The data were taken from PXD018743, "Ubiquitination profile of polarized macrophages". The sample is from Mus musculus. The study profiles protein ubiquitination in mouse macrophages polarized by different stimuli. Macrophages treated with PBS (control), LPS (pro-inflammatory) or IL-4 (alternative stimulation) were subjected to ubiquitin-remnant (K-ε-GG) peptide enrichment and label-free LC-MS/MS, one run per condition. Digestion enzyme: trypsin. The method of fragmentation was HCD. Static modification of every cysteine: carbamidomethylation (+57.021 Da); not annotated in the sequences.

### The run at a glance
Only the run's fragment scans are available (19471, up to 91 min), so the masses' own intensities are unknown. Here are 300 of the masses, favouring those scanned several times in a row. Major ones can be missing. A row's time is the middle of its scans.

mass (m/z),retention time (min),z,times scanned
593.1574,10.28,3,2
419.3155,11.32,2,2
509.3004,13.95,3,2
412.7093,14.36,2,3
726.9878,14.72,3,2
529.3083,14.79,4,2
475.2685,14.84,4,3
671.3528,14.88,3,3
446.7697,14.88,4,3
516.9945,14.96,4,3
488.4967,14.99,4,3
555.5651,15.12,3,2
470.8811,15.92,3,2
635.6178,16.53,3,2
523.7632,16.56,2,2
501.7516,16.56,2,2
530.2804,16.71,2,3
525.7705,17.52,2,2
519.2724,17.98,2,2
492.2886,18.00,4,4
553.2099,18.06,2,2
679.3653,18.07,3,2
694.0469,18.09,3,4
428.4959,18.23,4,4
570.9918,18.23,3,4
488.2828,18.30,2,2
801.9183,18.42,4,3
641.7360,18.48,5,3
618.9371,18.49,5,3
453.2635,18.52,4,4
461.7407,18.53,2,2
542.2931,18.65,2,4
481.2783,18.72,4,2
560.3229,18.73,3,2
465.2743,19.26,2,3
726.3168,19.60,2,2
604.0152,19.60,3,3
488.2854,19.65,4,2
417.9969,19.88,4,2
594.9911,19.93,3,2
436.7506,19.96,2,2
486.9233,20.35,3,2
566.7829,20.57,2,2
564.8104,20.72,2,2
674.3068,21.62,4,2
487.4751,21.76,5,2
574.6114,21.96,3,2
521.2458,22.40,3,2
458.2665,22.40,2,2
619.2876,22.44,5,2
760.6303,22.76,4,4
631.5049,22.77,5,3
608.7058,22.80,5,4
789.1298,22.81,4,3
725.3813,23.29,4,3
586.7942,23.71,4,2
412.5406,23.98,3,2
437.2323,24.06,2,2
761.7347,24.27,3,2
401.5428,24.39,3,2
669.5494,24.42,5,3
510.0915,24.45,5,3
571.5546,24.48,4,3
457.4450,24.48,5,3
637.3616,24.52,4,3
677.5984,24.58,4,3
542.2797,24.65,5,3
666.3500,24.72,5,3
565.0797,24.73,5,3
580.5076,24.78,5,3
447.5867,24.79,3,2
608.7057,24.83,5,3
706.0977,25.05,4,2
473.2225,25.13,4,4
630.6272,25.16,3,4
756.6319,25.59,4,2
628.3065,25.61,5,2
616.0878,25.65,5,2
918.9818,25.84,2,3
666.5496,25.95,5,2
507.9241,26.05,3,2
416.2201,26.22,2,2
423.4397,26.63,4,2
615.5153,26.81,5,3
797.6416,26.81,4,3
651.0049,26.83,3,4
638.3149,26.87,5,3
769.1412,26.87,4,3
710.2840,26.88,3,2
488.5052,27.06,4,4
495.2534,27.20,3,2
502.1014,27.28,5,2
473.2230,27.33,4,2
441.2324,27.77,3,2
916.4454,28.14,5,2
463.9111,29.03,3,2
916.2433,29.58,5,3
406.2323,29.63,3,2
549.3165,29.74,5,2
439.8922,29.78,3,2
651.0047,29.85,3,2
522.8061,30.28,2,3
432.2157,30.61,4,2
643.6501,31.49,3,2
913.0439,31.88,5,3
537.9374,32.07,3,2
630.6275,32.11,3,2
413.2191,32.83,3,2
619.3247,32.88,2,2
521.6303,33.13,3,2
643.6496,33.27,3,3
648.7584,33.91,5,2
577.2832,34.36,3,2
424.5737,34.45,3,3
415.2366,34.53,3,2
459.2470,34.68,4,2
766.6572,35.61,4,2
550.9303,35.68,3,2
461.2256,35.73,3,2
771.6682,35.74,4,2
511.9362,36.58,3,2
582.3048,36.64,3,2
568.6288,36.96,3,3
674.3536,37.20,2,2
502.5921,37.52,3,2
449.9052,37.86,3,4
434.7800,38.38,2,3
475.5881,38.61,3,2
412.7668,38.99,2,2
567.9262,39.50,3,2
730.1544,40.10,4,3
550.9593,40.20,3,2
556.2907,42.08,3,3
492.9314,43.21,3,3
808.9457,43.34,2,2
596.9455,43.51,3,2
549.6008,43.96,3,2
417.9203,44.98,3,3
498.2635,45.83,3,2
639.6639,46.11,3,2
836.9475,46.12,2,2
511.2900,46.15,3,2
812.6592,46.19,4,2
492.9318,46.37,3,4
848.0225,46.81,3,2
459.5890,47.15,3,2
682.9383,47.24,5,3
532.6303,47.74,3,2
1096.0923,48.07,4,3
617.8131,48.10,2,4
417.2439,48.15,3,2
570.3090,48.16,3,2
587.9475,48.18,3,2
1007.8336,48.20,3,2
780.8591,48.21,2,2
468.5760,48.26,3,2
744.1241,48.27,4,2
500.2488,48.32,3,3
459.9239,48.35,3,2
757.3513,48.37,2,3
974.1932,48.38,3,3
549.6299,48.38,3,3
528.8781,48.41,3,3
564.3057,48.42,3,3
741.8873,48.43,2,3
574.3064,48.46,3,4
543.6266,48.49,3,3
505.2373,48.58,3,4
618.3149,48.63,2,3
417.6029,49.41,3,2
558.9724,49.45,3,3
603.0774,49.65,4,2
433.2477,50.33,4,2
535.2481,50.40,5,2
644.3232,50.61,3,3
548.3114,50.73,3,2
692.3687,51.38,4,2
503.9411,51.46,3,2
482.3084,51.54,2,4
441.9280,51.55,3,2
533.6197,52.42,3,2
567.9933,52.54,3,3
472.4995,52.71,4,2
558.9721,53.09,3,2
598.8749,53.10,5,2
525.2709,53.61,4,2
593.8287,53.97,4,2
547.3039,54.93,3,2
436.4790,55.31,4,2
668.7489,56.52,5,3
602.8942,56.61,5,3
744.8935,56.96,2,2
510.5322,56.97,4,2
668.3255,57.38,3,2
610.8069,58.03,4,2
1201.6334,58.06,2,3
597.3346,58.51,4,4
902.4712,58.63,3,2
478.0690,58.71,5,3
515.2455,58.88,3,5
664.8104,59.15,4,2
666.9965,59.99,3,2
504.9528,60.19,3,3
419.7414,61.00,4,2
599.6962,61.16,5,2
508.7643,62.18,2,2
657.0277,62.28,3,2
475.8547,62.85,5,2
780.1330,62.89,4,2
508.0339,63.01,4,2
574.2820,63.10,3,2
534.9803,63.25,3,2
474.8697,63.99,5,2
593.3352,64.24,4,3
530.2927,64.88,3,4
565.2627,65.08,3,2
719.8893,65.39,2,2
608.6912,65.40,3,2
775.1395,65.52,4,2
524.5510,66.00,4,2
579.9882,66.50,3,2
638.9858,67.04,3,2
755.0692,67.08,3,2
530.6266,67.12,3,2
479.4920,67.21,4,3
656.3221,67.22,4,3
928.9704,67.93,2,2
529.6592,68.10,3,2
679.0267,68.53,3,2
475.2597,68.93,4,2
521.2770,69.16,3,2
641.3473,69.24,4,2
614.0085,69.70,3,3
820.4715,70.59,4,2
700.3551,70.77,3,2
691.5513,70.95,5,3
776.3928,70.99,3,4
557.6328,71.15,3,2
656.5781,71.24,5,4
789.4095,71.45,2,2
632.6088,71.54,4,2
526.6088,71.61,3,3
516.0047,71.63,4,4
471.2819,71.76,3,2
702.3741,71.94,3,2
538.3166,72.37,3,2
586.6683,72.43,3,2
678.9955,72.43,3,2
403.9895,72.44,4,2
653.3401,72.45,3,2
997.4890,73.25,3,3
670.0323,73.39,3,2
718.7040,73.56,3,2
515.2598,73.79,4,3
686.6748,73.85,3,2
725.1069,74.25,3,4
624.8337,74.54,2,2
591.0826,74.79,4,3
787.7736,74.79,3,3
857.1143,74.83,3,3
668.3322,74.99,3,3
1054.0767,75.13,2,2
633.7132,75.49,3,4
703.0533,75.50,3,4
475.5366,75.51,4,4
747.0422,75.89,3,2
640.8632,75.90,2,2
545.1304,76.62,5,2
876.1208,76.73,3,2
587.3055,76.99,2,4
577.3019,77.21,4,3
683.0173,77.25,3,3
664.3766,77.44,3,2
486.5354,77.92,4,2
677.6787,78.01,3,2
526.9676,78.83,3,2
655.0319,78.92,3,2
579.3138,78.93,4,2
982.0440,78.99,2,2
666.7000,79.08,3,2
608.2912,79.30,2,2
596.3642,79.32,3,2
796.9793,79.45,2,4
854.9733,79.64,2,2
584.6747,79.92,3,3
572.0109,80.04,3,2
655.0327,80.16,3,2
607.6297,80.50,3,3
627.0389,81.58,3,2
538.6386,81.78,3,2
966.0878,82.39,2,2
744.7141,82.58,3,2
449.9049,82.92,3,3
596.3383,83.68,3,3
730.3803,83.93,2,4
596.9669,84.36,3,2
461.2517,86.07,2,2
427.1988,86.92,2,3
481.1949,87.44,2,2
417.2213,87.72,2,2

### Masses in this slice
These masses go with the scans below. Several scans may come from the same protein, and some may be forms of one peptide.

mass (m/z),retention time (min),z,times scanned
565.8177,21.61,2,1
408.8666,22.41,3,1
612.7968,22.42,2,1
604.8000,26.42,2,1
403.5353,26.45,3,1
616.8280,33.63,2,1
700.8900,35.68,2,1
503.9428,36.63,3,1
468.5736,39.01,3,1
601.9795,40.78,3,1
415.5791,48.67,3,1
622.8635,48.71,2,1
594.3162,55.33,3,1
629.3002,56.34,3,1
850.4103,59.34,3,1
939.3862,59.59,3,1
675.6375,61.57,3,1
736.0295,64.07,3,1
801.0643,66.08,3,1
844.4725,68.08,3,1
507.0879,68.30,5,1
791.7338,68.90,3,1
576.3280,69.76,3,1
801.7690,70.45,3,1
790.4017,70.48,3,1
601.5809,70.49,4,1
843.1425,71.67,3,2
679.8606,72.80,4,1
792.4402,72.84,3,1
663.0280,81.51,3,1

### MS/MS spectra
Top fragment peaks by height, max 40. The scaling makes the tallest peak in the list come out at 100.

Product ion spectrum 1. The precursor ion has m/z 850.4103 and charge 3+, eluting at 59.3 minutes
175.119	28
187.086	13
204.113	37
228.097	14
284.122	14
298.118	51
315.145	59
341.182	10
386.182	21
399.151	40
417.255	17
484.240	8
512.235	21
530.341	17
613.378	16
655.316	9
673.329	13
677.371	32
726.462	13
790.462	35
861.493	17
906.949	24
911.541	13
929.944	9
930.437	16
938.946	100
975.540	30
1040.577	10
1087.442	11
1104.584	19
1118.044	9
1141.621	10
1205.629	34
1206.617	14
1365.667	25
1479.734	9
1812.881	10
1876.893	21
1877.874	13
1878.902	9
Peaks accounted for: y1+ +R (175.119), y2+ +K(gg) (417.255), y3+ +L (530.341), y4+ +M(ox) (677.371), y5+ +I (790.462), y6+ +A (861.493), y7+ +N (975.540), y8+ +E (1104.584), y9+ +T (1205.629), y10+ +C (1365.667), y15+ (1876.893), y15++ (938.946), y19++ (1118.044), b2+ +WQ (315.145), b3+ +A (386.182), b6+ +SSL (673.329), y4-CH4SO+ (613.378), y5-CH4SO+ (726.462), y7-CH4SO+ (911.541), y8-CH4SO+ (1040.577), y15-CH4SO+ (1812.881), y15-CH4SO++ (906.949), y15-H2O++ (929.944), y15-NH3++ (930.437), b2-NH3+ (298.118), b6-H2O+ (655.316), int. PAD (284.122), int. PADD (399.151), int. PADDL (512.235)
Best candidate: WQASSLPADDLCTENAIM(ox)LK(gg)R (prob. 99%)

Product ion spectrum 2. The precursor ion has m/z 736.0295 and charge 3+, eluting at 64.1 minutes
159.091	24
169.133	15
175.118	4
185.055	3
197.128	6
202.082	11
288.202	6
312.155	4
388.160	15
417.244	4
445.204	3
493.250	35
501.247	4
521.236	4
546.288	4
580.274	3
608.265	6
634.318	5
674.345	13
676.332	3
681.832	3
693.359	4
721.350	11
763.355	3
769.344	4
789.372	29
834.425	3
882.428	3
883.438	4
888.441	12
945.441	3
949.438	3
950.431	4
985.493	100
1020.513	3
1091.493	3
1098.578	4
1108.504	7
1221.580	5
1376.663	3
Peaks accounted for: y1+ +R (175.118), y2+ +L (288.202), y3+ +E (417.244), y4+ +E (546.288), y5+ +Q (674.345), y6+ +D (789.372), y7+ +V (888.441), y8+ +P (985.493), y8++ (493.250), y9+ +I (1098.578), y11+ +DY (1376.663), b2+ +SN (202.082), b3+ +W (388.160), b4+ +L (501.247), b7+ +SK(gg)D (945.441), b8+ +Y (1108.504), b9+ +I (1221.580), b2-NH3+ (185.055), int. PV-CO (169.133), int. PV (197.128), int. PVD (312.155), int. SK(gg)D (445.204), int. K(gg)DY (521.236), int. SK(gg)DY (608.265), int. K(gg)DYI (634.318), immonium W (159.091)
Best candidate: SNWLSK(gg)DYIPVDQEELR (prob. 99%)

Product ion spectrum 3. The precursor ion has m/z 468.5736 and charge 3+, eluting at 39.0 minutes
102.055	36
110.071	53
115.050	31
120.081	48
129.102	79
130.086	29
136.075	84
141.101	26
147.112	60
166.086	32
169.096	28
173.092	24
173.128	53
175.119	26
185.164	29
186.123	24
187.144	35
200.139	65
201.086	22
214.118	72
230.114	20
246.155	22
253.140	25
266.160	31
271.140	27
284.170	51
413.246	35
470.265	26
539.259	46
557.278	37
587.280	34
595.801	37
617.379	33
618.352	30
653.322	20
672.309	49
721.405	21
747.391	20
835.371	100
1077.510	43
Peaks accounted for: y1+ +K (147.112), y2+ +H (284.170), y4+ +SW (557.278), y5+ +D (672.309), y6+ +Y (835.371), y7+ +K(gg) (1077.510), y7++ (539.259), y8++ +L (595.801), b2+ +VN (214.118), y1-H2O+ (129.102), y1-NH3+ (130.086), y2-H2O+ (266.160), a2+ (186.123), immonium H (110.071), immonium Y (136.075)
Best candidate: VNLK(gg)YDSWHK (prob. 99%)

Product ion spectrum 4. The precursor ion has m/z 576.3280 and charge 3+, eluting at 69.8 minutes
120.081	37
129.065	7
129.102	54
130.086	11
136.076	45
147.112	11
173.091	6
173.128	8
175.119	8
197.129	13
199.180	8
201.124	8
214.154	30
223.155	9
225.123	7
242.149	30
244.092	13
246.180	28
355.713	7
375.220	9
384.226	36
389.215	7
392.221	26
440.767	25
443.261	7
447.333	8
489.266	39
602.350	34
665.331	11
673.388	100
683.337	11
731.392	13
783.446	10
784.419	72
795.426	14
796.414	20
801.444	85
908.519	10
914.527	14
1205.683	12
Peaks accounted for: y1+ +K (147.112), y2+ +V (246.180), y3+ +E (375.220), y4+ +N (489.266), y5+ +L (602.350), y6+ +A (673.388), y7+ +Q (801.444), y8+ +L (914.527), b2+ +QL (242.149), y1-H2O+ (129.102), y1-NH3+ (130.086), y7-NH3+ (784.419), y7-H2O++ (392.221), b2-NH3+ (225.123), b5-NH3+ (683.337), b6-H2O+ (795.426), b6-NH3+ (796.414), b7-H2O+ (908.519), a2+ (214.154), int. SL-CO (173.128), int. SL (201.124), int. NE (244.092), int. K(gg)SL (443.261)
Best candidate: QLEK(gg)SLLQALNEVK (prob. 99%)

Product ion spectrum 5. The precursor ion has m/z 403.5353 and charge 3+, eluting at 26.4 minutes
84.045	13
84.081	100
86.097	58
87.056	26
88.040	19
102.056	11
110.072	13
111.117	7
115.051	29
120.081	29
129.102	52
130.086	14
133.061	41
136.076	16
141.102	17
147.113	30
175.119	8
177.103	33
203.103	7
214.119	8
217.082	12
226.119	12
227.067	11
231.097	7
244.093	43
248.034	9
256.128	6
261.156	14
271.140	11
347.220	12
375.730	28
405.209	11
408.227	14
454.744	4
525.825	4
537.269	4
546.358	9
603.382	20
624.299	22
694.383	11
Peaks accounted for: y1+ +K (147.113), y2+ +N (261.156), y3+ +F (408.227), y4+ +E (537.269), y5+ +S (624.299), b2+ +DQ (244.093), y1-H2O+ (129.102), y1-NH3+ (130.086), b2-NH3+ (227.067), a1+ (88.040), immonium E-H2O (84.045), immonium K-NH3 (84.081), immonium N (87.056), immonium E (102.056), immonium F (120.081)
Best candidate: DQVK(gg)SEFNK (prob. 99%)

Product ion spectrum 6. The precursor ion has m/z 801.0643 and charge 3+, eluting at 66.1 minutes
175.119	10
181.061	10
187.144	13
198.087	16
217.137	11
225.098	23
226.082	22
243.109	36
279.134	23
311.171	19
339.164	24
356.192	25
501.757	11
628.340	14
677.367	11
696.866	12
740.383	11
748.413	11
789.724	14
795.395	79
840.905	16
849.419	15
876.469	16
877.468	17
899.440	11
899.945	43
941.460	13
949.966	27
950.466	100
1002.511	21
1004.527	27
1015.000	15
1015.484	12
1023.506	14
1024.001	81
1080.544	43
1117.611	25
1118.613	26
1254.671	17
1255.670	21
Peaks accounted for: y1+ +R (175.119), y5+ (677.367), y6+ +A (748.413), y7+ +Q (876.469), y8+ +Q (1004.527), y9+ +L (1117.611), y10+ +H (1254.671), y14++ (899.440), y15++ +T (949.966), y16++ +F (1023.506), b2+ +QN (243.109), b3+ +L (356.192), y15-NH3++ (941.460), b2-H2O+ (225.098), b2-NH3+ (226.082), b3-NH3+ (339.164), p-NH3+++ (795.395), y7+ 13C (877.468), y9+ 13C (1118.613), y10+ 13C (1255.670)
Best candidate: QNLFTTW(diox)SHHLQQANIQFR (prob. 85%)

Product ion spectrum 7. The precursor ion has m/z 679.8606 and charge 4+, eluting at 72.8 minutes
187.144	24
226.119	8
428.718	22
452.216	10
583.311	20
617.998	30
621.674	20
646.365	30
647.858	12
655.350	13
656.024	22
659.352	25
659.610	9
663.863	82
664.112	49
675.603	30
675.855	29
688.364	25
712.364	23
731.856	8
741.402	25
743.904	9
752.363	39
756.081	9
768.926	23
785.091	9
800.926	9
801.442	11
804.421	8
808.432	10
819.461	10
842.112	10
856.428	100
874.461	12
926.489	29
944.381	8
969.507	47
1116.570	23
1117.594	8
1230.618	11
Peaks accounted for: y4+ (452.216), y7+ +NSV (752.363), y13++ (743.904), y14++ +N (800.926), y15++ +F (874.461), y15+++ (583.311), y17+++ +DL (659.352), b6+ (741.402), b7+ +D (856.428), b7++ (428.718), b8+ +L (969.507), b9+ +F (1116.570), b10+ +N (1230.618), b15++ (926.489), b15+++ (617.998), b21+++ (808.432), y7-CH4SO+ (688.364), y8-CH4SO+ (801.442), y14-CH4SO++ (768.926), p-CH4SO++++ (663.863), p-NH3++++ (675.603), p-CH4SO++++ 13C (664.112), p-NH3++++ 13C (675.855)
Best candidate: LIRGWDDLFNKVKEHINSVSAM(ox)K (prob. 90%)

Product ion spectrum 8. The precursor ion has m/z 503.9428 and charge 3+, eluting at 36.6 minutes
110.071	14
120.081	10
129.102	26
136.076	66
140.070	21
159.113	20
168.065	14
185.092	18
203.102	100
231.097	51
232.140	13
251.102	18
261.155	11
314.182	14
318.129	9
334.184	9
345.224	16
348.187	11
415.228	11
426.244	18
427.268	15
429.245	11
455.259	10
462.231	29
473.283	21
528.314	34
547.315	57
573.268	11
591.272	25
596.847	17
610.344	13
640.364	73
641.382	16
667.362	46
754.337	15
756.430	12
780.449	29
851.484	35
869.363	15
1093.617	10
Peaks accounted for: y2+ +GR (232.140), y3+ +L (345.224), y4+ +Q (473.283), y5+ +H (610.344), y6+ +G (667.362), y6++ (334.184), y7+ +L (780.449), y8+ +A (851.484), y8++ (426.244), y9+ +K(gg) (1093.617), y9++ (547.315), y10++ +V (596.847), y11++ +S (640.364), b2+ +TE (231.097), b3+ +S (318.129), a2+ (203.102), int. K(gg)A (314.182), int. K(gg)AL (427.268), int. SVK(gg) (429.245), immonium H (110.071)
Best candidate: TESVK(gg)ALGHQLGR (prob. 99%)

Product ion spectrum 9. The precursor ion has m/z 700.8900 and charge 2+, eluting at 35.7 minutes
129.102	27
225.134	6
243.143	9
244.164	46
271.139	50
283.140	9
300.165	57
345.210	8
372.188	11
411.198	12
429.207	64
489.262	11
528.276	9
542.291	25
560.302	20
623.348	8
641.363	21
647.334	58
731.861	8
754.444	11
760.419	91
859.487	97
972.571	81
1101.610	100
Peaks accounted for: y2+ +PK (244.164), y3+ +T (345.210), y5+ +GS (489.262), y6+ +A (560.302), y7+ +S (647.334), y8+ +L (760.419), y9+ +V (859.487), y10+ +I (972.571), y11+ +E (1101.610), b2+ +GK(gg) (300.165), b3+ +E (429.207), b4+ +I (542.291), b5+ +V (641.363), b6+ +L (754.444), y1-H2O+ (129.102), b2-NH3+ (283.140), b3-H2O+ (411.198), b5-H2O+ (623.348), int. K(gg)E (372.188)
Best candidate: GK(gg)EIVLSAGSTPK (prob. 99%)

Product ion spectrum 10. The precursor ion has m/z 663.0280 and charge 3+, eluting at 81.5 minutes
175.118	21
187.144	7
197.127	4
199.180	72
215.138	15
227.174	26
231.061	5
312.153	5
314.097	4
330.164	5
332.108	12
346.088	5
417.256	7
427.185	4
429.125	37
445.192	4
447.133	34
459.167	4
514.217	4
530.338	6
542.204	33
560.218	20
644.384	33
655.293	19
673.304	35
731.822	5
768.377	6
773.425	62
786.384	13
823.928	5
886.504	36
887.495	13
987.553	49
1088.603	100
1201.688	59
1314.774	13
Peaks accounted for: y1+ +R (175.118), y2+ +K(gg) (417.256), y3+ +L (530.338), y4+ +N (644.384), y5+ +E (773.425), y6+ +L (886.504), y7+ +T (987.553), y8+ +T (1088.603), y9+ +I (1201.688), y10+ +I (1314.774), b2+ +IL (227.174), b6+ (673.304), b7+ +I (786.384), b6-H2O+ (655.293), b7-H2O+ (768.377), a2+ (199.180), int. TI-CO (187.144), int. TI-H2O (197.127), int. TI (215.138), int. DD (231.061), int. DTI-H2O (312.153), int. DDT-H2O (314.097), int. DTI (330.164), int. DDT (332.108), int. DDD (346.088), int. DDTI (445.192), int. DDDT (447.133)
Best candidate: ILDDDTIITTLENLK(gg)R (prob. 99%)

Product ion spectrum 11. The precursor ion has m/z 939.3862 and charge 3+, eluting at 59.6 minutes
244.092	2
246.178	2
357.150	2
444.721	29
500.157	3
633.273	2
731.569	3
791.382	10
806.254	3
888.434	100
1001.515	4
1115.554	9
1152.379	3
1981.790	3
Peaks accounted for: y6+ (791.382), y7+ +P (888.434), y7++ (444.721), y8+ +I (1001.515), y9+ +N (1115.554), b2+ +EN (244.092), b7+ (806.254), b4-H2O+ (500.157), b10-H2O+ (1152.379)
Best candidate: ENNCCGASNYTDWENIPGMAK(gg)DR (prob. 90%)

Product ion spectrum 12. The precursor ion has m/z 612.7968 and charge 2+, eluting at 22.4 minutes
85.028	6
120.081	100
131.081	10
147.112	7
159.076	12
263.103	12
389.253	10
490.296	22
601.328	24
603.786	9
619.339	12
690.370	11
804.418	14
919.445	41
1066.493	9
Peaks accounted for: y1+ +K (147.112), y2+ +K(gg) (389.253), y3+ +T (490.296), y4+ +E (619.339), y5+ +A (690.370), y6+ +N (804.418), y7+ +D (919.445), b2+ +GT (159.076), y4-H2O+ (601.328), a2+ (131.081), p-H2O++ (603.786), int. FD (263.103), immonium F (120.081)
Best candidate: GTFDNAETK(gg)K (prob. 95%)

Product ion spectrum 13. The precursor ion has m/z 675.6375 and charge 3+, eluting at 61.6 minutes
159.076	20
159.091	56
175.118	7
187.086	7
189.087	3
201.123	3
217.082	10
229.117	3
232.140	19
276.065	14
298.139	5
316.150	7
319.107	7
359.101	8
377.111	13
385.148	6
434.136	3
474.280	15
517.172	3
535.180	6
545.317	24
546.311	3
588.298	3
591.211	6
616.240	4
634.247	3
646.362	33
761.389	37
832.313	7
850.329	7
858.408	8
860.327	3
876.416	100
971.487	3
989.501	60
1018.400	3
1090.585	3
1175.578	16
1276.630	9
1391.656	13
Peaks accounted for: y1+ +R (175.118), y2+ +G (232.140), y3+ +K(gg) (474.280), y4+ +A (545.317), y5+ +T (646.362), y6+ +D (761.389), y7+ +D (876.416), y8+ +L (989.501), y9+ +W (1175.578), y9++ (588.298), y10+ +T (1276.630), y11+ +D (1391.656), b2+ +SA (159.076), b3+ +C (319.107), b4+ +D (434.136), b5+ +T (535.180), b6+ +V (634.247), b8+ +DT (850.329), y7-H2O+ (858.408), y8-H2O+ (971.487), b5-H2O+ (517.172), b6-H2O+ (616.240), b8-H2O+ (832.313), b9-H2O+ (1018.400), int. DT-CO (189.087), int. TV (201.123), int. DT (217.082), int. LD (229.117), int. CD (276.065), int. DTV-H2O (298.139), int. DTV (316.150), int. CDT-H2O (359.101), int. CDT (377.111), immonium W (159.091)
Best candidate: SACDTVDTWLDDTAK(gg)GR (prob. 99%)

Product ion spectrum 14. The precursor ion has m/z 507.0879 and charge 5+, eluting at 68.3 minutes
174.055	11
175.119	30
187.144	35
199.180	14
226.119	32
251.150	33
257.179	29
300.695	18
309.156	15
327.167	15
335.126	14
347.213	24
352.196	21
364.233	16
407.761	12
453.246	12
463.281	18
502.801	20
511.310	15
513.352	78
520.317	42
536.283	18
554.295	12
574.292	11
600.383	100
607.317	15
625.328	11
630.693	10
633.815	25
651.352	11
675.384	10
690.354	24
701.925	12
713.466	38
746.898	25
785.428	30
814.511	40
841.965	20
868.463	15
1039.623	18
Peaks accounted for: y1+ +R (175.119), y4+ +PLK (513.352), y4++ (257.179), y5+ +S (600.383), y5++ (300.695), y6+ +L (713.466), y7+ +T (814.511), y7++ (407.761), y9+ +PQ (1039.623), y9++ (520.317), y9+++ (347.213), y12++ +HLI (701.925), b3+ +TLH (352.196), b4+ +T (453.246), b5+ +T (554.295), b6+ +A (625.328), b11++ (633.815), b12++ +L (690.354), b13++ +I (746.898), y8-NH3++ (463.281), y9-H2O++ (511.310), b5-H2O+ (536.283), b6-H2O+ (607.317), a2+ (187.144), int. PQ (226.119), int. LH (251.150), int. PQT-H2O (309.156), int. PQT (327.167), int. LHL (364.233)
Best candidate: TLHTTASNW(kyn)LHLIPQTLSPLKR (prob. 85%)

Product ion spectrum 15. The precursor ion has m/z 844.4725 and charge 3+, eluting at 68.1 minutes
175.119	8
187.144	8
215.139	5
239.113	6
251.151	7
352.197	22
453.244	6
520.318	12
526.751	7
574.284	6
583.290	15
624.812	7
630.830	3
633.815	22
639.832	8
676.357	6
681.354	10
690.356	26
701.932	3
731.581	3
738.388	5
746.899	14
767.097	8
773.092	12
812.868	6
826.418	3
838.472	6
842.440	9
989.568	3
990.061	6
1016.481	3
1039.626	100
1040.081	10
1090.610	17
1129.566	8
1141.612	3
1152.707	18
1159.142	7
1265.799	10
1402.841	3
Same neutral mass as scan 14, in a different charge state and at about the same time. Recurring here: that scan's b4+, b11++, b12++, b13++, y1+, y9+, y9++ and y12++.
Peaks accounted for: y1+ +R (175.119), y9+ (1039.626), y9++ (520.318), y10+ +I (1152.707), y11+ +L (1265.799), y12+ +H (1402.841), y12++ (701.932), y17++ (989.568), y18++ +T (1040.081), y19++ +T (1090.610), y20++ +H (1159.142), y20+++ (773.092), b2+ +TL (215.139), b3+ +H (352.197), b4+ +T (453.244), b9+ (1016.481), b10+ +L (1129.566), b11++ +H (633.815), b12++ +L (690.356), b13++ +I (746.899), b11-H2O++ (624.812), b12-H2O++ (681.354), b13-NH3++ (738.388), a2+ (187.144), p-H2O+++ (838.472), int. HT (239.113), int. LH (251.151), y17++ 13C (990.061)
Best candidate: TLHTTASNW(kyn)LHLIPQTLSPLKR (prob. 85%)

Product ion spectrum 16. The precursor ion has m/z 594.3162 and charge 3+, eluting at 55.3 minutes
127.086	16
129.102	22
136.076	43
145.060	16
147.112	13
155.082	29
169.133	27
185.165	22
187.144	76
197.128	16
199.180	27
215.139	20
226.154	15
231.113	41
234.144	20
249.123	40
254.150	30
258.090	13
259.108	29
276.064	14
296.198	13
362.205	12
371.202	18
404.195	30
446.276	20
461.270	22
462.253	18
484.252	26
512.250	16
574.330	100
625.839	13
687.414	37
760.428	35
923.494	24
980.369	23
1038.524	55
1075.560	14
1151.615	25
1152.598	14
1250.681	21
Peaks accounted for: y1+ +K (147.112), y2+ +S (234.144), y3+ +Q (362.205), y4+ +V (461.270), y6+ +GK(gg) (760.428), y7+ +Y (923.494), y7++ (462.253), y8+ +D (1038.524), y9+ +I (1151.615), y10+ +V (1250.681), y10++ (625.839), y1-H2O+ (129.102), b2-H2O+ (259.108), b5-H2O+ (512.250), a2+ (249.123), int. GPV (254.150), int. PVV (296.198), immonium Y (136.076)
Best candidate: EFGPVVIDYGK(gg)VQSK with an M+1 precursor (prob. 99%)

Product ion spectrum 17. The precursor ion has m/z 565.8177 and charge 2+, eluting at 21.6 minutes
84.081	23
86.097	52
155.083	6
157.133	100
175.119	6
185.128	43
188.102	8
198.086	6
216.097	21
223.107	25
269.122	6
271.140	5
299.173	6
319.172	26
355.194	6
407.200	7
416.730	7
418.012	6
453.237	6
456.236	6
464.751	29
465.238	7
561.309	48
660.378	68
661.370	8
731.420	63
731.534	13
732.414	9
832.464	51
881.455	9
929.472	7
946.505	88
Peaks accounted for: y1+ +R (175.119), y3+ +SG (319.172), y4+ +K(gg) (561.309), y5+ +V (660.378), y6+ +A (731.420), y7+ +T (832.464), y7++ (416.730), y8+ +N (946.505), b2+ +AI (185.128), b3+ +N (299.173), y8-NH3+ (929.472), y8-H2O++ (464.751), y8-NH3++ (465.238), a2+ (157.133), int. NT-CO (188.102), int. NT-H2O (198.086), int. NT (216.097), immonium L/I (86.097)
Best candidate: AINTAVK(gg)SGR (prob. 99%)

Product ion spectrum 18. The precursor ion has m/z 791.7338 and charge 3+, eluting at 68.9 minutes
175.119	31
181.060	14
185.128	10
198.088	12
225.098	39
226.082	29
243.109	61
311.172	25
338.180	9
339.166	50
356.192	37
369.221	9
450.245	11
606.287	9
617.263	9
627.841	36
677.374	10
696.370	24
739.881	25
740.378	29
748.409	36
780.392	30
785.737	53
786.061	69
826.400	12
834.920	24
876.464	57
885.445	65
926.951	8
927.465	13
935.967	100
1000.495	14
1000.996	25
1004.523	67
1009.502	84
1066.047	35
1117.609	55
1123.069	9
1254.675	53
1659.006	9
Relative to scan 6, the neutral mass is about 27.99 Da lighter. The peaks in common include that scan's b3+, y1+, y5+, y6+, y7+, y8+, y9+ and y10+. Moved by the same mass, divided by the ion's charge: scan 6's y14++ to 885.445, y15++ to 935.967, y16++ to 1009.502.
Peaks accounted for: y1+ +R (175.119), y3+ +QF (450.245), y5+ +NI (677.374), y6+ +A (748.409), y7+ +Q (876.464), y8+ +Q (1004.523), y9+ +L (1117.609), y10+ +H (1254.675), y10++ (627.841), y11++ +H (696.370), y12++ +S (739.881), y13++ +W(kyn) (834.920), y14++ +T (885.445), y15++ +T (935.967), y16++ +F (1009.502), y17++ +L (1066.047), y18++ +N (1123.069), b2+ +QN (243.109), b3+ +L (356.192), y13-NH3++ (826.400), y15-H2O++ (926.951), y15-NH3++ (927.465), y16-H2O++ (1000.495), y16-NH3++ (1000.996), b2-H2O+ (225.098), b2-NH3+ (226.082), b3-H2O+ (338.180), b3-NH3+ (339.166), p-H2O+++ (785.737), p-NH3+++ (786.061), y12++ 13C (740.378)
Best candidate: QNLFTTW(kyn)SHHLQQANIQFR (prob. 90%)

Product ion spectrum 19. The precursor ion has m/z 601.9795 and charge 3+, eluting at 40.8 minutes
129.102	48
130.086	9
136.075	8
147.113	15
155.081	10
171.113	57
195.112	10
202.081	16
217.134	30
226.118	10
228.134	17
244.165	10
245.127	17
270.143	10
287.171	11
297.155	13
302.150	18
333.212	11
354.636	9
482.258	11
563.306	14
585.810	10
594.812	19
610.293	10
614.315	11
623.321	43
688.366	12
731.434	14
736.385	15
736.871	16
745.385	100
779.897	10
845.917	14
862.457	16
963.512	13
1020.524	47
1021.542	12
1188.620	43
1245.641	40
Peaks accounted for: y1+ +K (147.113), y3+ +SV (333.212), y5+ +TE (563.306), y7+ +GK(gg) (862.457), y8+ +T (963.512), y8++ (482.258), y9+ +G (1020.524), y11+ +PA (1188.620), y11++ (594.812), y12+ +G (1245.641), y12++ (623.321), y14++ +PF (745.385), y17++ +GGS (845.917), b2+ +LG (171.113), b3+ +G (228.134), y1-H2O+ (129.102), y1-NH3+ (130.086), y11-H2O++ (585.810), y12-H2O++ (614.315), y14-H2O++ (736.385), y14-NH3++ (736.871), y15-H2O++ (779.897), b4-H2O+ (297.155), int. GP (155.081), int. GGS (202.081), int. PF-CO (217.134), int. GPA (226.118), int. PF (245.127), int. PFG (302.150)
Best candidate: LGGSPFGPAGTGK(gg)TESVK (prob. 99%)

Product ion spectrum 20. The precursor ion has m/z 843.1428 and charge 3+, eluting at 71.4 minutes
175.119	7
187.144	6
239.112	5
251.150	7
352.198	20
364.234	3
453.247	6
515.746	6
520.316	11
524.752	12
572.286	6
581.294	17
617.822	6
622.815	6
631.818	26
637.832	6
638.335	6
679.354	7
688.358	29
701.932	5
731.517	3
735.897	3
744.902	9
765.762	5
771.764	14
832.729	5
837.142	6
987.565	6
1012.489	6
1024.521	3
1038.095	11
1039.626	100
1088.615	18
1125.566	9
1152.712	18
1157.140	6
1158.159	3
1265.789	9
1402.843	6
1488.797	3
Compared with scan 15, the neutral mass is about 3.99 Da lighter. Recurring here: scan 15's b4+, y1+, y9+, y9++, y10+, y11+, y12+ and y12++. Moved by the same mass, divided by the ion's charge: scan 15's b9+ to 1012.489, b10+ to 1125.566, b11++ to 631.818, b12++ to 688.358, b13++ to 744.902.
Peaks accounted for: y1+ +R (175.119), y9+ (1039.626), y9++ (520.316), y10+ +I (1152.712), y11+ +L (1265.789), y12+ +H (1402.843), y12++ (701.932), y17++ (987.565), y18++ +T (1038.095), y19++ +T (1088.615), y20++ +H (1157.140), y20+++ (771.764), b3+ +TLH (352.198), b4+ +T (453.247), b9+ (1012.489), b10+ +L (1125.566), b11++ +H (631.818), b12++ +L (688.358), b13+ +I (1488.797), b13++ (744.902), b11-H2O++ (622.815), b12-H2O++ (679.354), b13-H2O++ (735.897), a2+ (187.144), p-H2O+++ (837.142), int. HT (239.112), int. LH (251.150), int. LHL (364.234)
Best candidate: TLHTTASNWLHLIPQTLSPLKR (prob. 90%)

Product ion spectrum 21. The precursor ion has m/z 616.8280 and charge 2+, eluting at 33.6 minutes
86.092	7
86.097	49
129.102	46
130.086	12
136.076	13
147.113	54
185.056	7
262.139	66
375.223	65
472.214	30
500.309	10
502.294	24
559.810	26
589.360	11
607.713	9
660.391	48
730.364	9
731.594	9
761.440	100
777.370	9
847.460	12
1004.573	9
Peaks accounted for: y1+ +K (147.113), y2+ +D (262.139), y3+ +L (375.223), y5+ +TI (589.360), y6+ +A (660.391), y7+ +T (761.440), y8++ +K(gg) (502.294), b3+ +DNK(gg) (472.214), y1-H2O+ (129.102), y1-NH3+ (130.086), immonium L/I (86.097)
Best candidate: DNK(gg)TATILDK (prob. 99%)

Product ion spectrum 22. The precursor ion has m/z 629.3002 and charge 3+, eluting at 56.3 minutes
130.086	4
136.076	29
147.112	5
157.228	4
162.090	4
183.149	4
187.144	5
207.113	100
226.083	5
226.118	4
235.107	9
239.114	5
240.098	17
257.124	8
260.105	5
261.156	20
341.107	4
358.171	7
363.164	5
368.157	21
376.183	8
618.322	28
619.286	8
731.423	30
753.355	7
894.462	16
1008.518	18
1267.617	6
Peaks accounted for: y1+ +K (147.112), y2+ +N (261.156), y3+ +D (376.183), y4+ +K(gg) (618.322), y6+ +YL (894.462), y7+ +N (1008.518), y9+ +MQ (1267.617), b2+ +SF (235.107), b3+ +Q (363.164), b5+ +QQ (619.286), y1-NH3+ (130.086), y3-H2O+ (358.171), y11-H2O++ (753.355), a2+ (207.113), int. QQ (257.124), int. QM (260.105), immonium Y (136.076)
Best candidate: SFQQQMQNYLK(gg)DNK (prob. 99%)

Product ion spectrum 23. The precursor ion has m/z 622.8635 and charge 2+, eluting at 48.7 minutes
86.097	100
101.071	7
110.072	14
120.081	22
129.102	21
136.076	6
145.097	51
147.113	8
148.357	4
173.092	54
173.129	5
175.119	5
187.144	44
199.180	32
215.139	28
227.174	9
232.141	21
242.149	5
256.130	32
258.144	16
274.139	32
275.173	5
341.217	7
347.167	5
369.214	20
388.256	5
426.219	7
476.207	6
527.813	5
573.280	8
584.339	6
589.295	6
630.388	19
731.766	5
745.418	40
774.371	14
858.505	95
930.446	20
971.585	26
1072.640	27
Peaks accounted for: y1+ +K (147.113), y2+ +Q (275.173), y3+ +L (388.256), y4+ +K(gg) (630.388), y5+ +D (745.418), y6+ +L (858.505), y7+ +I (971.585), y8+ +T (1072.640), b2+ +TA (173.092), b3+ +T (274.139), y1-H2O+ (129.102), y2-NH3+ (258.144), y8-H2O++ (527.813), b3-H2O+ (256.130), b4-H2O+ (369.214), a2+ (145.097), int. TI-CO (187.144), int. IL-CO (199.180), int. TI (215.139), int. IL (227.174), int. LQ (242.149), int. ILDK(gg) (584.339), immonium L/I (86.097), immonium Q (101.071)
Best candidate: TATILDK(gg)LQK (prob. 99%)

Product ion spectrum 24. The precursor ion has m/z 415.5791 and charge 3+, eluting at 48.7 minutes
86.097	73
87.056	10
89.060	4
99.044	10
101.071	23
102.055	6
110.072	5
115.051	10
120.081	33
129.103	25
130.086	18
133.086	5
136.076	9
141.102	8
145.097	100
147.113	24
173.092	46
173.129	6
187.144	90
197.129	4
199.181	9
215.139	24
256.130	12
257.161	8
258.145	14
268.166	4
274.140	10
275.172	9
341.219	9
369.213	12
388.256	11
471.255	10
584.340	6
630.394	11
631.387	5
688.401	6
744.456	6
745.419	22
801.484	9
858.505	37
The same neutral mass as scan 23, at another charge and at about the same time. Shared peaks include scan 23's b2+, b3+, y1+, y2+, y3+, y4+, y5+ and y6+.
Peaks accounted for: y1+ +K (147.113), y2+ +Q (275.172), y3+ +L (388.256), y4+ +K(gg) (630.394), y5+ +D (745.419), y6+ +L (858.505), b2+ +TA (173.092), b3+ +T (274.140), y1-H2O+ (129.103), y1-NH3+ (130.086), y2-H2O+ (257.161), y2-NH3+ (258.145), b3-H2O+ (256.130), b4-H2O+ (369.213), a2+ (145.097), int. TI-CO (187.144), int. TI-H2O (197.129), int. TI (215.139), int. LDK(gg) (471.255), int. ILDK(gg) (584.340), immonium L/I (86.097), immonium Q (101.071)
Best candidate: TATILDK(gg)LQK (prob. 99%)

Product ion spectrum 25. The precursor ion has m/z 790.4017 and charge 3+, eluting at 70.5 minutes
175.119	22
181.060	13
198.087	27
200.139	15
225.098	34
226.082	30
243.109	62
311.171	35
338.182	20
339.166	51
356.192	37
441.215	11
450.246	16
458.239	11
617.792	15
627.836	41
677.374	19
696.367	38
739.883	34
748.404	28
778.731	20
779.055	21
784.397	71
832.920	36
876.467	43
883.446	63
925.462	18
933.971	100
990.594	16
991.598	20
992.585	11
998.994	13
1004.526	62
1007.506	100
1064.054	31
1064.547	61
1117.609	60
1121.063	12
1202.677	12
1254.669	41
Relative to scan 18, the neutral mass is about 4.00 Da lighter. Shared peaks include scan 18's y6+, y7+, y8+, y9+, y10+, y10++, y11++ and y12++. Moved by the same mass, divided by the ion's charge: that scan's y13++ to 832.920, y14++ to 883.446, y15++ to 933.971, y16++ to 1007.506, y17++ to 1064.054.
Peaks accounted for: y1+ +R (175.119), y3+ +QF (450.246), y5+ +NI (677.374), y6+ +A (748.404), y7+ +Q (876.467), y8+ +Q (1004.526), y9+ +L (1117.609), y10+ +H (1254.669), y10++ (627.836), y11++ +H (696.367), y12++ +S (739.883), y13++ +W (832.920), y14++ +T (883.446), y15++ +T (933.971), y16++ +F (1007.506), y17++ +L (1064.054), y18++ +N (1121.063), b2+ +QN (243.109), b3+ +L (356.192), y15-NH3++ (925.462), y16-NH3++ (998.994), b2-H2O+ (225.098), b2-NH3+ (226.082), b3-H2O+ (338.182), b3-NH3+ (339.166), b10-H2O++ (617.792), p-H2O+++ (784.397), y17++ 13C (1064.547)
Best candidate: QNLFTTWSHHLQQANIQFR (prob. 99%)

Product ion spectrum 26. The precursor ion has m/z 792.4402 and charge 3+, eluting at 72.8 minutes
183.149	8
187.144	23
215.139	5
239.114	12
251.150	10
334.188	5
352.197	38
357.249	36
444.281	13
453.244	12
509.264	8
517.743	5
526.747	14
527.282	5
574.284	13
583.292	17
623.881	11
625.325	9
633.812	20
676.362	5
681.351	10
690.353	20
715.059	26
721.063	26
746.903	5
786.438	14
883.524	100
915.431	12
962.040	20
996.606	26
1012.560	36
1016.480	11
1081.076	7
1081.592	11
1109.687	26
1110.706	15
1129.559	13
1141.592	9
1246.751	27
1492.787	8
Compared with scan 15, the neutral mass is about 156.10 Da lighter. The peaks in common include scan 15's b2+, b3+, b4+, b9+, b10+, b11++, b12++ and b13++. Moved by the same mass, divided by the ion's charge: that scan's y9+ to 883.524 (y8+ here), y10+ to 996.606 (y9+ here), y11+ to 1109.687 (y10+ here), y12+ to 1246.751 (y11+ here), y12++ to 623.881 (y11++ here).
Peaks accounted for: y3+ +PLK (357.249), y4+ +S (444.281), y8+ (883.524), y9+ +I (996.606), y10+ +L (1109.687), y11+ +H (1246.751), y11++ (623.881), y17++ (962.040), y18++ +T (1012.560), y19+++ +H (721.063), b2+ +TL (215.139), b3+ +H (352.197), b4+ +T (453.244), b6+ +TA (625.325), b9+ +SNW(kyn) (1016.480), b10+ +L (1129.559), b11++ +H (633.812), b12++ +L (690.353), b13+ +I (1492.787), b13++ (746.903), b3-H2O+ (334.188), b12-H2O++ (681.351), a2+ (187.144), p-H2O+++ (786.438), int. HT (239.114), int. LH (251.150), int. PQTLS (527.282)
Best candidate: TLHTTASNW(kyn)LHLIPQTLSPLK (prob. 85%)

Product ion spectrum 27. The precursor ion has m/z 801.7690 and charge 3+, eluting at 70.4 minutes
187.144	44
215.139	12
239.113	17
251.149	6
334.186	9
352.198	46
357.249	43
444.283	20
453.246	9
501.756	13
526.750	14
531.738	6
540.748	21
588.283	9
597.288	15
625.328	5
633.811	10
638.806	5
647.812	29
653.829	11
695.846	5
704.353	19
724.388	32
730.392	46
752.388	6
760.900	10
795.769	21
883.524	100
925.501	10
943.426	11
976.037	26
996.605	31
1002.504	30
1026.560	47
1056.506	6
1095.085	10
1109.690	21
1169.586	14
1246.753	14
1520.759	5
Compared with scan 26, the neutral mass is about 27.99 Da heavier. The peaks in common include scan 26's b4+, b6+, y3+, y4+, y8+, y9+, y10+ and y11+. Shifted by that mass, divided by the ion's charge: that scan's b11++ to 647.812, b12++ to 704.353, b13++ to 760.900, y17++ to 976.037, y18++ to 1026.560.
Peaks accounted for: y3+ +PLK (357.249), y4+ +S (444.283), y8+ (883.524), y9+ +I (996.605), y10+ +L (1109.690), y11+ +H (1246.753), y16++ (925.501), y17++ +T (976.037), y18++ +T (1026.560), y19++ +H (1095.085), y19+++ (730.392), b2+ +TL (215.139), b3+ +H (352.198), b4+ +T (453.246), b6+ +TA (625.328), b11++ (647.812), b12++ +L (704.353), b13++ +I (760.900), b3-H2O+ (334.186), b11-H2O++ (638.806), b12-NH3++ (695.846), b13-NH3++ (752.388), a2+ (187.144), p-H2O+++ (795.769), int. HT (239.113), int. LH (251.149)
Best candidate: TLHTTASNW(diox)LHLIPQTLSPLK (prob. 85%)

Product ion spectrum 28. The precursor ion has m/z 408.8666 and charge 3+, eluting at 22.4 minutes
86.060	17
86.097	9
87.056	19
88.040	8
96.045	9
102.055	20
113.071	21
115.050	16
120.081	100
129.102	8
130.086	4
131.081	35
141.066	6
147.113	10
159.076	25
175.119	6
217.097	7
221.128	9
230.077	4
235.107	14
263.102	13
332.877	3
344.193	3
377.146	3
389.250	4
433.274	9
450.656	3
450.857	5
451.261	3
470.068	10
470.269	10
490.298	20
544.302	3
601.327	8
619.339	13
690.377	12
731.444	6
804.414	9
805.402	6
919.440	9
The same neutral mass as scan 12, at another charge and at about the same time. Recurring here: that scan's b2+, y1+, y2+, y3+, y4+, y5+, y6+ and y7+.
Peaks accounted for: y1+ +K (147.113), y2+ +K(gg) (389.250), y3+ +T (490.298), y4+ +E (619.339), y5+ +A (690.377), y6+ +N (804.414), y7+ +D (919.440), b2+ +GT (159.076), y1-H2O+ (129.102), y1-NH3+ (130.086), y4-H2O+ (601.327), b2-H2O+ (141.066), a2+ (131.081), int. DN (230.077), int. FD-CO (235.107), int. FD (263.102), int. TK(gg) (344.193), int. FDN (377.146), immonium N (87.056), immonium D (88.040), immonium E (102.055), immonium F (120.081)
Best candidate: GTFDNAETK(gg)K (prob. 99%)

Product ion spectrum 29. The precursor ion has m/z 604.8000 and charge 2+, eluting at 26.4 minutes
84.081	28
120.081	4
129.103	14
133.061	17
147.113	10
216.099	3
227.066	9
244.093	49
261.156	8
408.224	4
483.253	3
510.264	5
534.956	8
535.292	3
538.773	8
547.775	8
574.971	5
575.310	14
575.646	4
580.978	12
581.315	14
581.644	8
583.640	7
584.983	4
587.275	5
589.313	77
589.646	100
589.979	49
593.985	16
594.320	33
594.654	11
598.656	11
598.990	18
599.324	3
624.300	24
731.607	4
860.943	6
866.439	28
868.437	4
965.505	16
Same neutral mass as scan 5, at another charge and at about the same time. Shared peaks include scan 5's b2+, y1+, y2+, y3+ and y5+.
Peaks accounted for: y1+ +K (147.113), y2+ +N (261.156), y3+ +F (408.224), y5+ +SE (624.300), y6+ +K(gg) (866.439), y7+ +V (965.505), y7++ (483.253), b2+ +DQ (244.093), y1-H2O+ (129.103), y8-NH3++ (538.773), b2-NH3+ (227.066), a2+ (216.099), immonium K-NH3 (84.081), immonium F (120.081)
Best candidate: DQVK(gg)SEFNK (prob. 99%)

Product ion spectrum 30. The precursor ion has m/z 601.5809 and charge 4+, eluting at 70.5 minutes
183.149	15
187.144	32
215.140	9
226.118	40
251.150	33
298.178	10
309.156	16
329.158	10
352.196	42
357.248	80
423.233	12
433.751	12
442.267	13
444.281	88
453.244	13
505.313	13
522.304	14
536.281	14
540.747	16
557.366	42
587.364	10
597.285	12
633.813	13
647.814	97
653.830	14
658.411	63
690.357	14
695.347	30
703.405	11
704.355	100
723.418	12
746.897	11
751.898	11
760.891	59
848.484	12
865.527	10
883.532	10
The same neutral mass as scan 27, in a different charge state and at about the same time. Recurring here: scan 27's b3+, b4+, b11++, b12++, b13++, y3+, y4+ and y8+.
Peaks accounted for: y3+ +PLK (357.248), y4+ +S (444.281), y5+ +L (557.366), y6+ +T (658.411), y8+ +PQ (883.532), y8++ (442.267), b2+ +TL (215.140), b3+ +H (352.196), b4+ +T (453.244), b11++ (647.814), b12++ +L (704.355), b13++ +I (760.891), y8-H2O+ (865.527), y8-NH3++ (433.751), b5-H2O+ (536.281), b12-H2O++ (695.347), b13-H2O++ (751.898), a2+ (187.144), int. PQ (226.118), int. LH (251.150), int. LSP (298.178)
Best candidate: TLHTTASNW(diox)LHLIPQTLSPLK (prob. 80%)

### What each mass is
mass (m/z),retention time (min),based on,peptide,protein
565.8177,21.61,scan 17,AINTAVK(gg)SGR,Dync1h1
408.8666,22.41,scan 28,GTFDNAETK(gg)K,Dync1h1
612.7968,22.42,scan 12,GTFDNAETK(gg)K,Dync1h1
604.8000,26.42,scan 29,DQVK(gg)SEFNK,Cd63
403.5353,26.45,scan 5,DQVK(gg)SEFNK,Cd63
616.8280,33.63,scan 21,DNK(gg)TATILDK,Cd63
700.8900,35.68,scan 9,GK(gg)EIVLSAGSTPK,Dync1h1
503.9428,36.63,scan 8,TESVK(gg)ALGHQLGR,Dync1h1
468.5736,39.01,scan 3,VNLK(gg)YDSWHK,Dync1h1
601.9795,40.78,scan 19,LGGSPFGPAGTGK(gg)TESVK,Dync1h1
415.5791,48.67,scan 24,TATILDK(gg)LQK,Cd63
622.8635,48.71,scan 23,TATILDK(gg)LQK,Cd63
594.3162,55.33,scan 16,EFGPVVIDYGK(gg)VQSK with an M+1 precursor,Dync1h1
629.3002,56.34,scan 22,SFQQQMQNYLK(gg)DNK,Cd63
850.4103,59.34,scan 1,WQASSLPADDLCTENAIM(ox)LK(gg)R,Dync1h1
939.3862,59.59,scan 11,ENNCCGASNYTDWENIPGMAK(gg)DR,Cd63
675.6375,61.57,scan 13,SACDTVDTWLDDTAK(gg)GR,Dync1h1
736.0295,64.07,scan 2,SNWLSK(gg)DYIPVDQEELR,Dync1h1
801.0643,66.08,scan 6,QNLFTTW(diox)SHHLQQANIQFR,Dync1h1
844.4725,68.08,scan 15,TLHTTASNW(kyn)LHLIPQTLSPLKR,Dync1h1
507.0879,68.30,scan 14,TLHTTASNW(kyn)LHLIPQTLSPLKR,Dync1h1
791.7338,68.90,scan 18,QNLFTTW(kyn)SHHLQQANIQFR,Dync1h1
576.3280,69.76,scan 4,QLEK(gg)SLLQALNEVK,Dync1h1
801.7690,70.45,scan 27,TLHTTASNW(diox)LHLIPQTLSPLK,Dync1h1
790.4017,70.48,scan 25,QNLFTTWSHHLQQANIQFR,Dync1h1
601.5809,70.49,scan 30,TLHTTASNW(diox)LHLIPQTLSPLK (uncertain),"Dync1h1, if the peptide is right"
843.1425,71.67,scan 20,TLHTTASNWLHLIPQTLSPLKR,Dync1h1
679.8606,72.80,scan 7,LIRGWDDLFNKVKEHINSVSAM(ox)K,Dync1h1
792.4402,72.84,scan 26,TLHTTASNW(kyn)LHLIPQTLSPLK,Dync1h1
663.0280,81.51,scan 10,ILDDDTIITTLENLK(gg)R,Dync1h1

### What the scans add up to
- Scans 1, 2, 3, 4, 6, 7, 8, 9, 10, 12, 13, 14, 15, 16, 17, 18, 19, 20, 25, 26, 27 and 28: 16 peptides of Cytoplasmic dynein 1 heavy chain 1 (Dync1h1, Q9JHU4). These scans cover residues 1089-1123, 1484-1506, 1898-1923, 2872-2888, 3524-3542, 3560-3580, 3742-3755, 3758-3773, 3909-3921, 4081-4090, 4212-4228 and 4377-4398 of its 4644 residues. Scan 30 may belong here too.
- Scans 5, 11, 21, 22, 23, 24 and 29: 5 peptides of CD63 antigen (Cd63, P41731). These scans cover residues 109-164 of its 238 residues.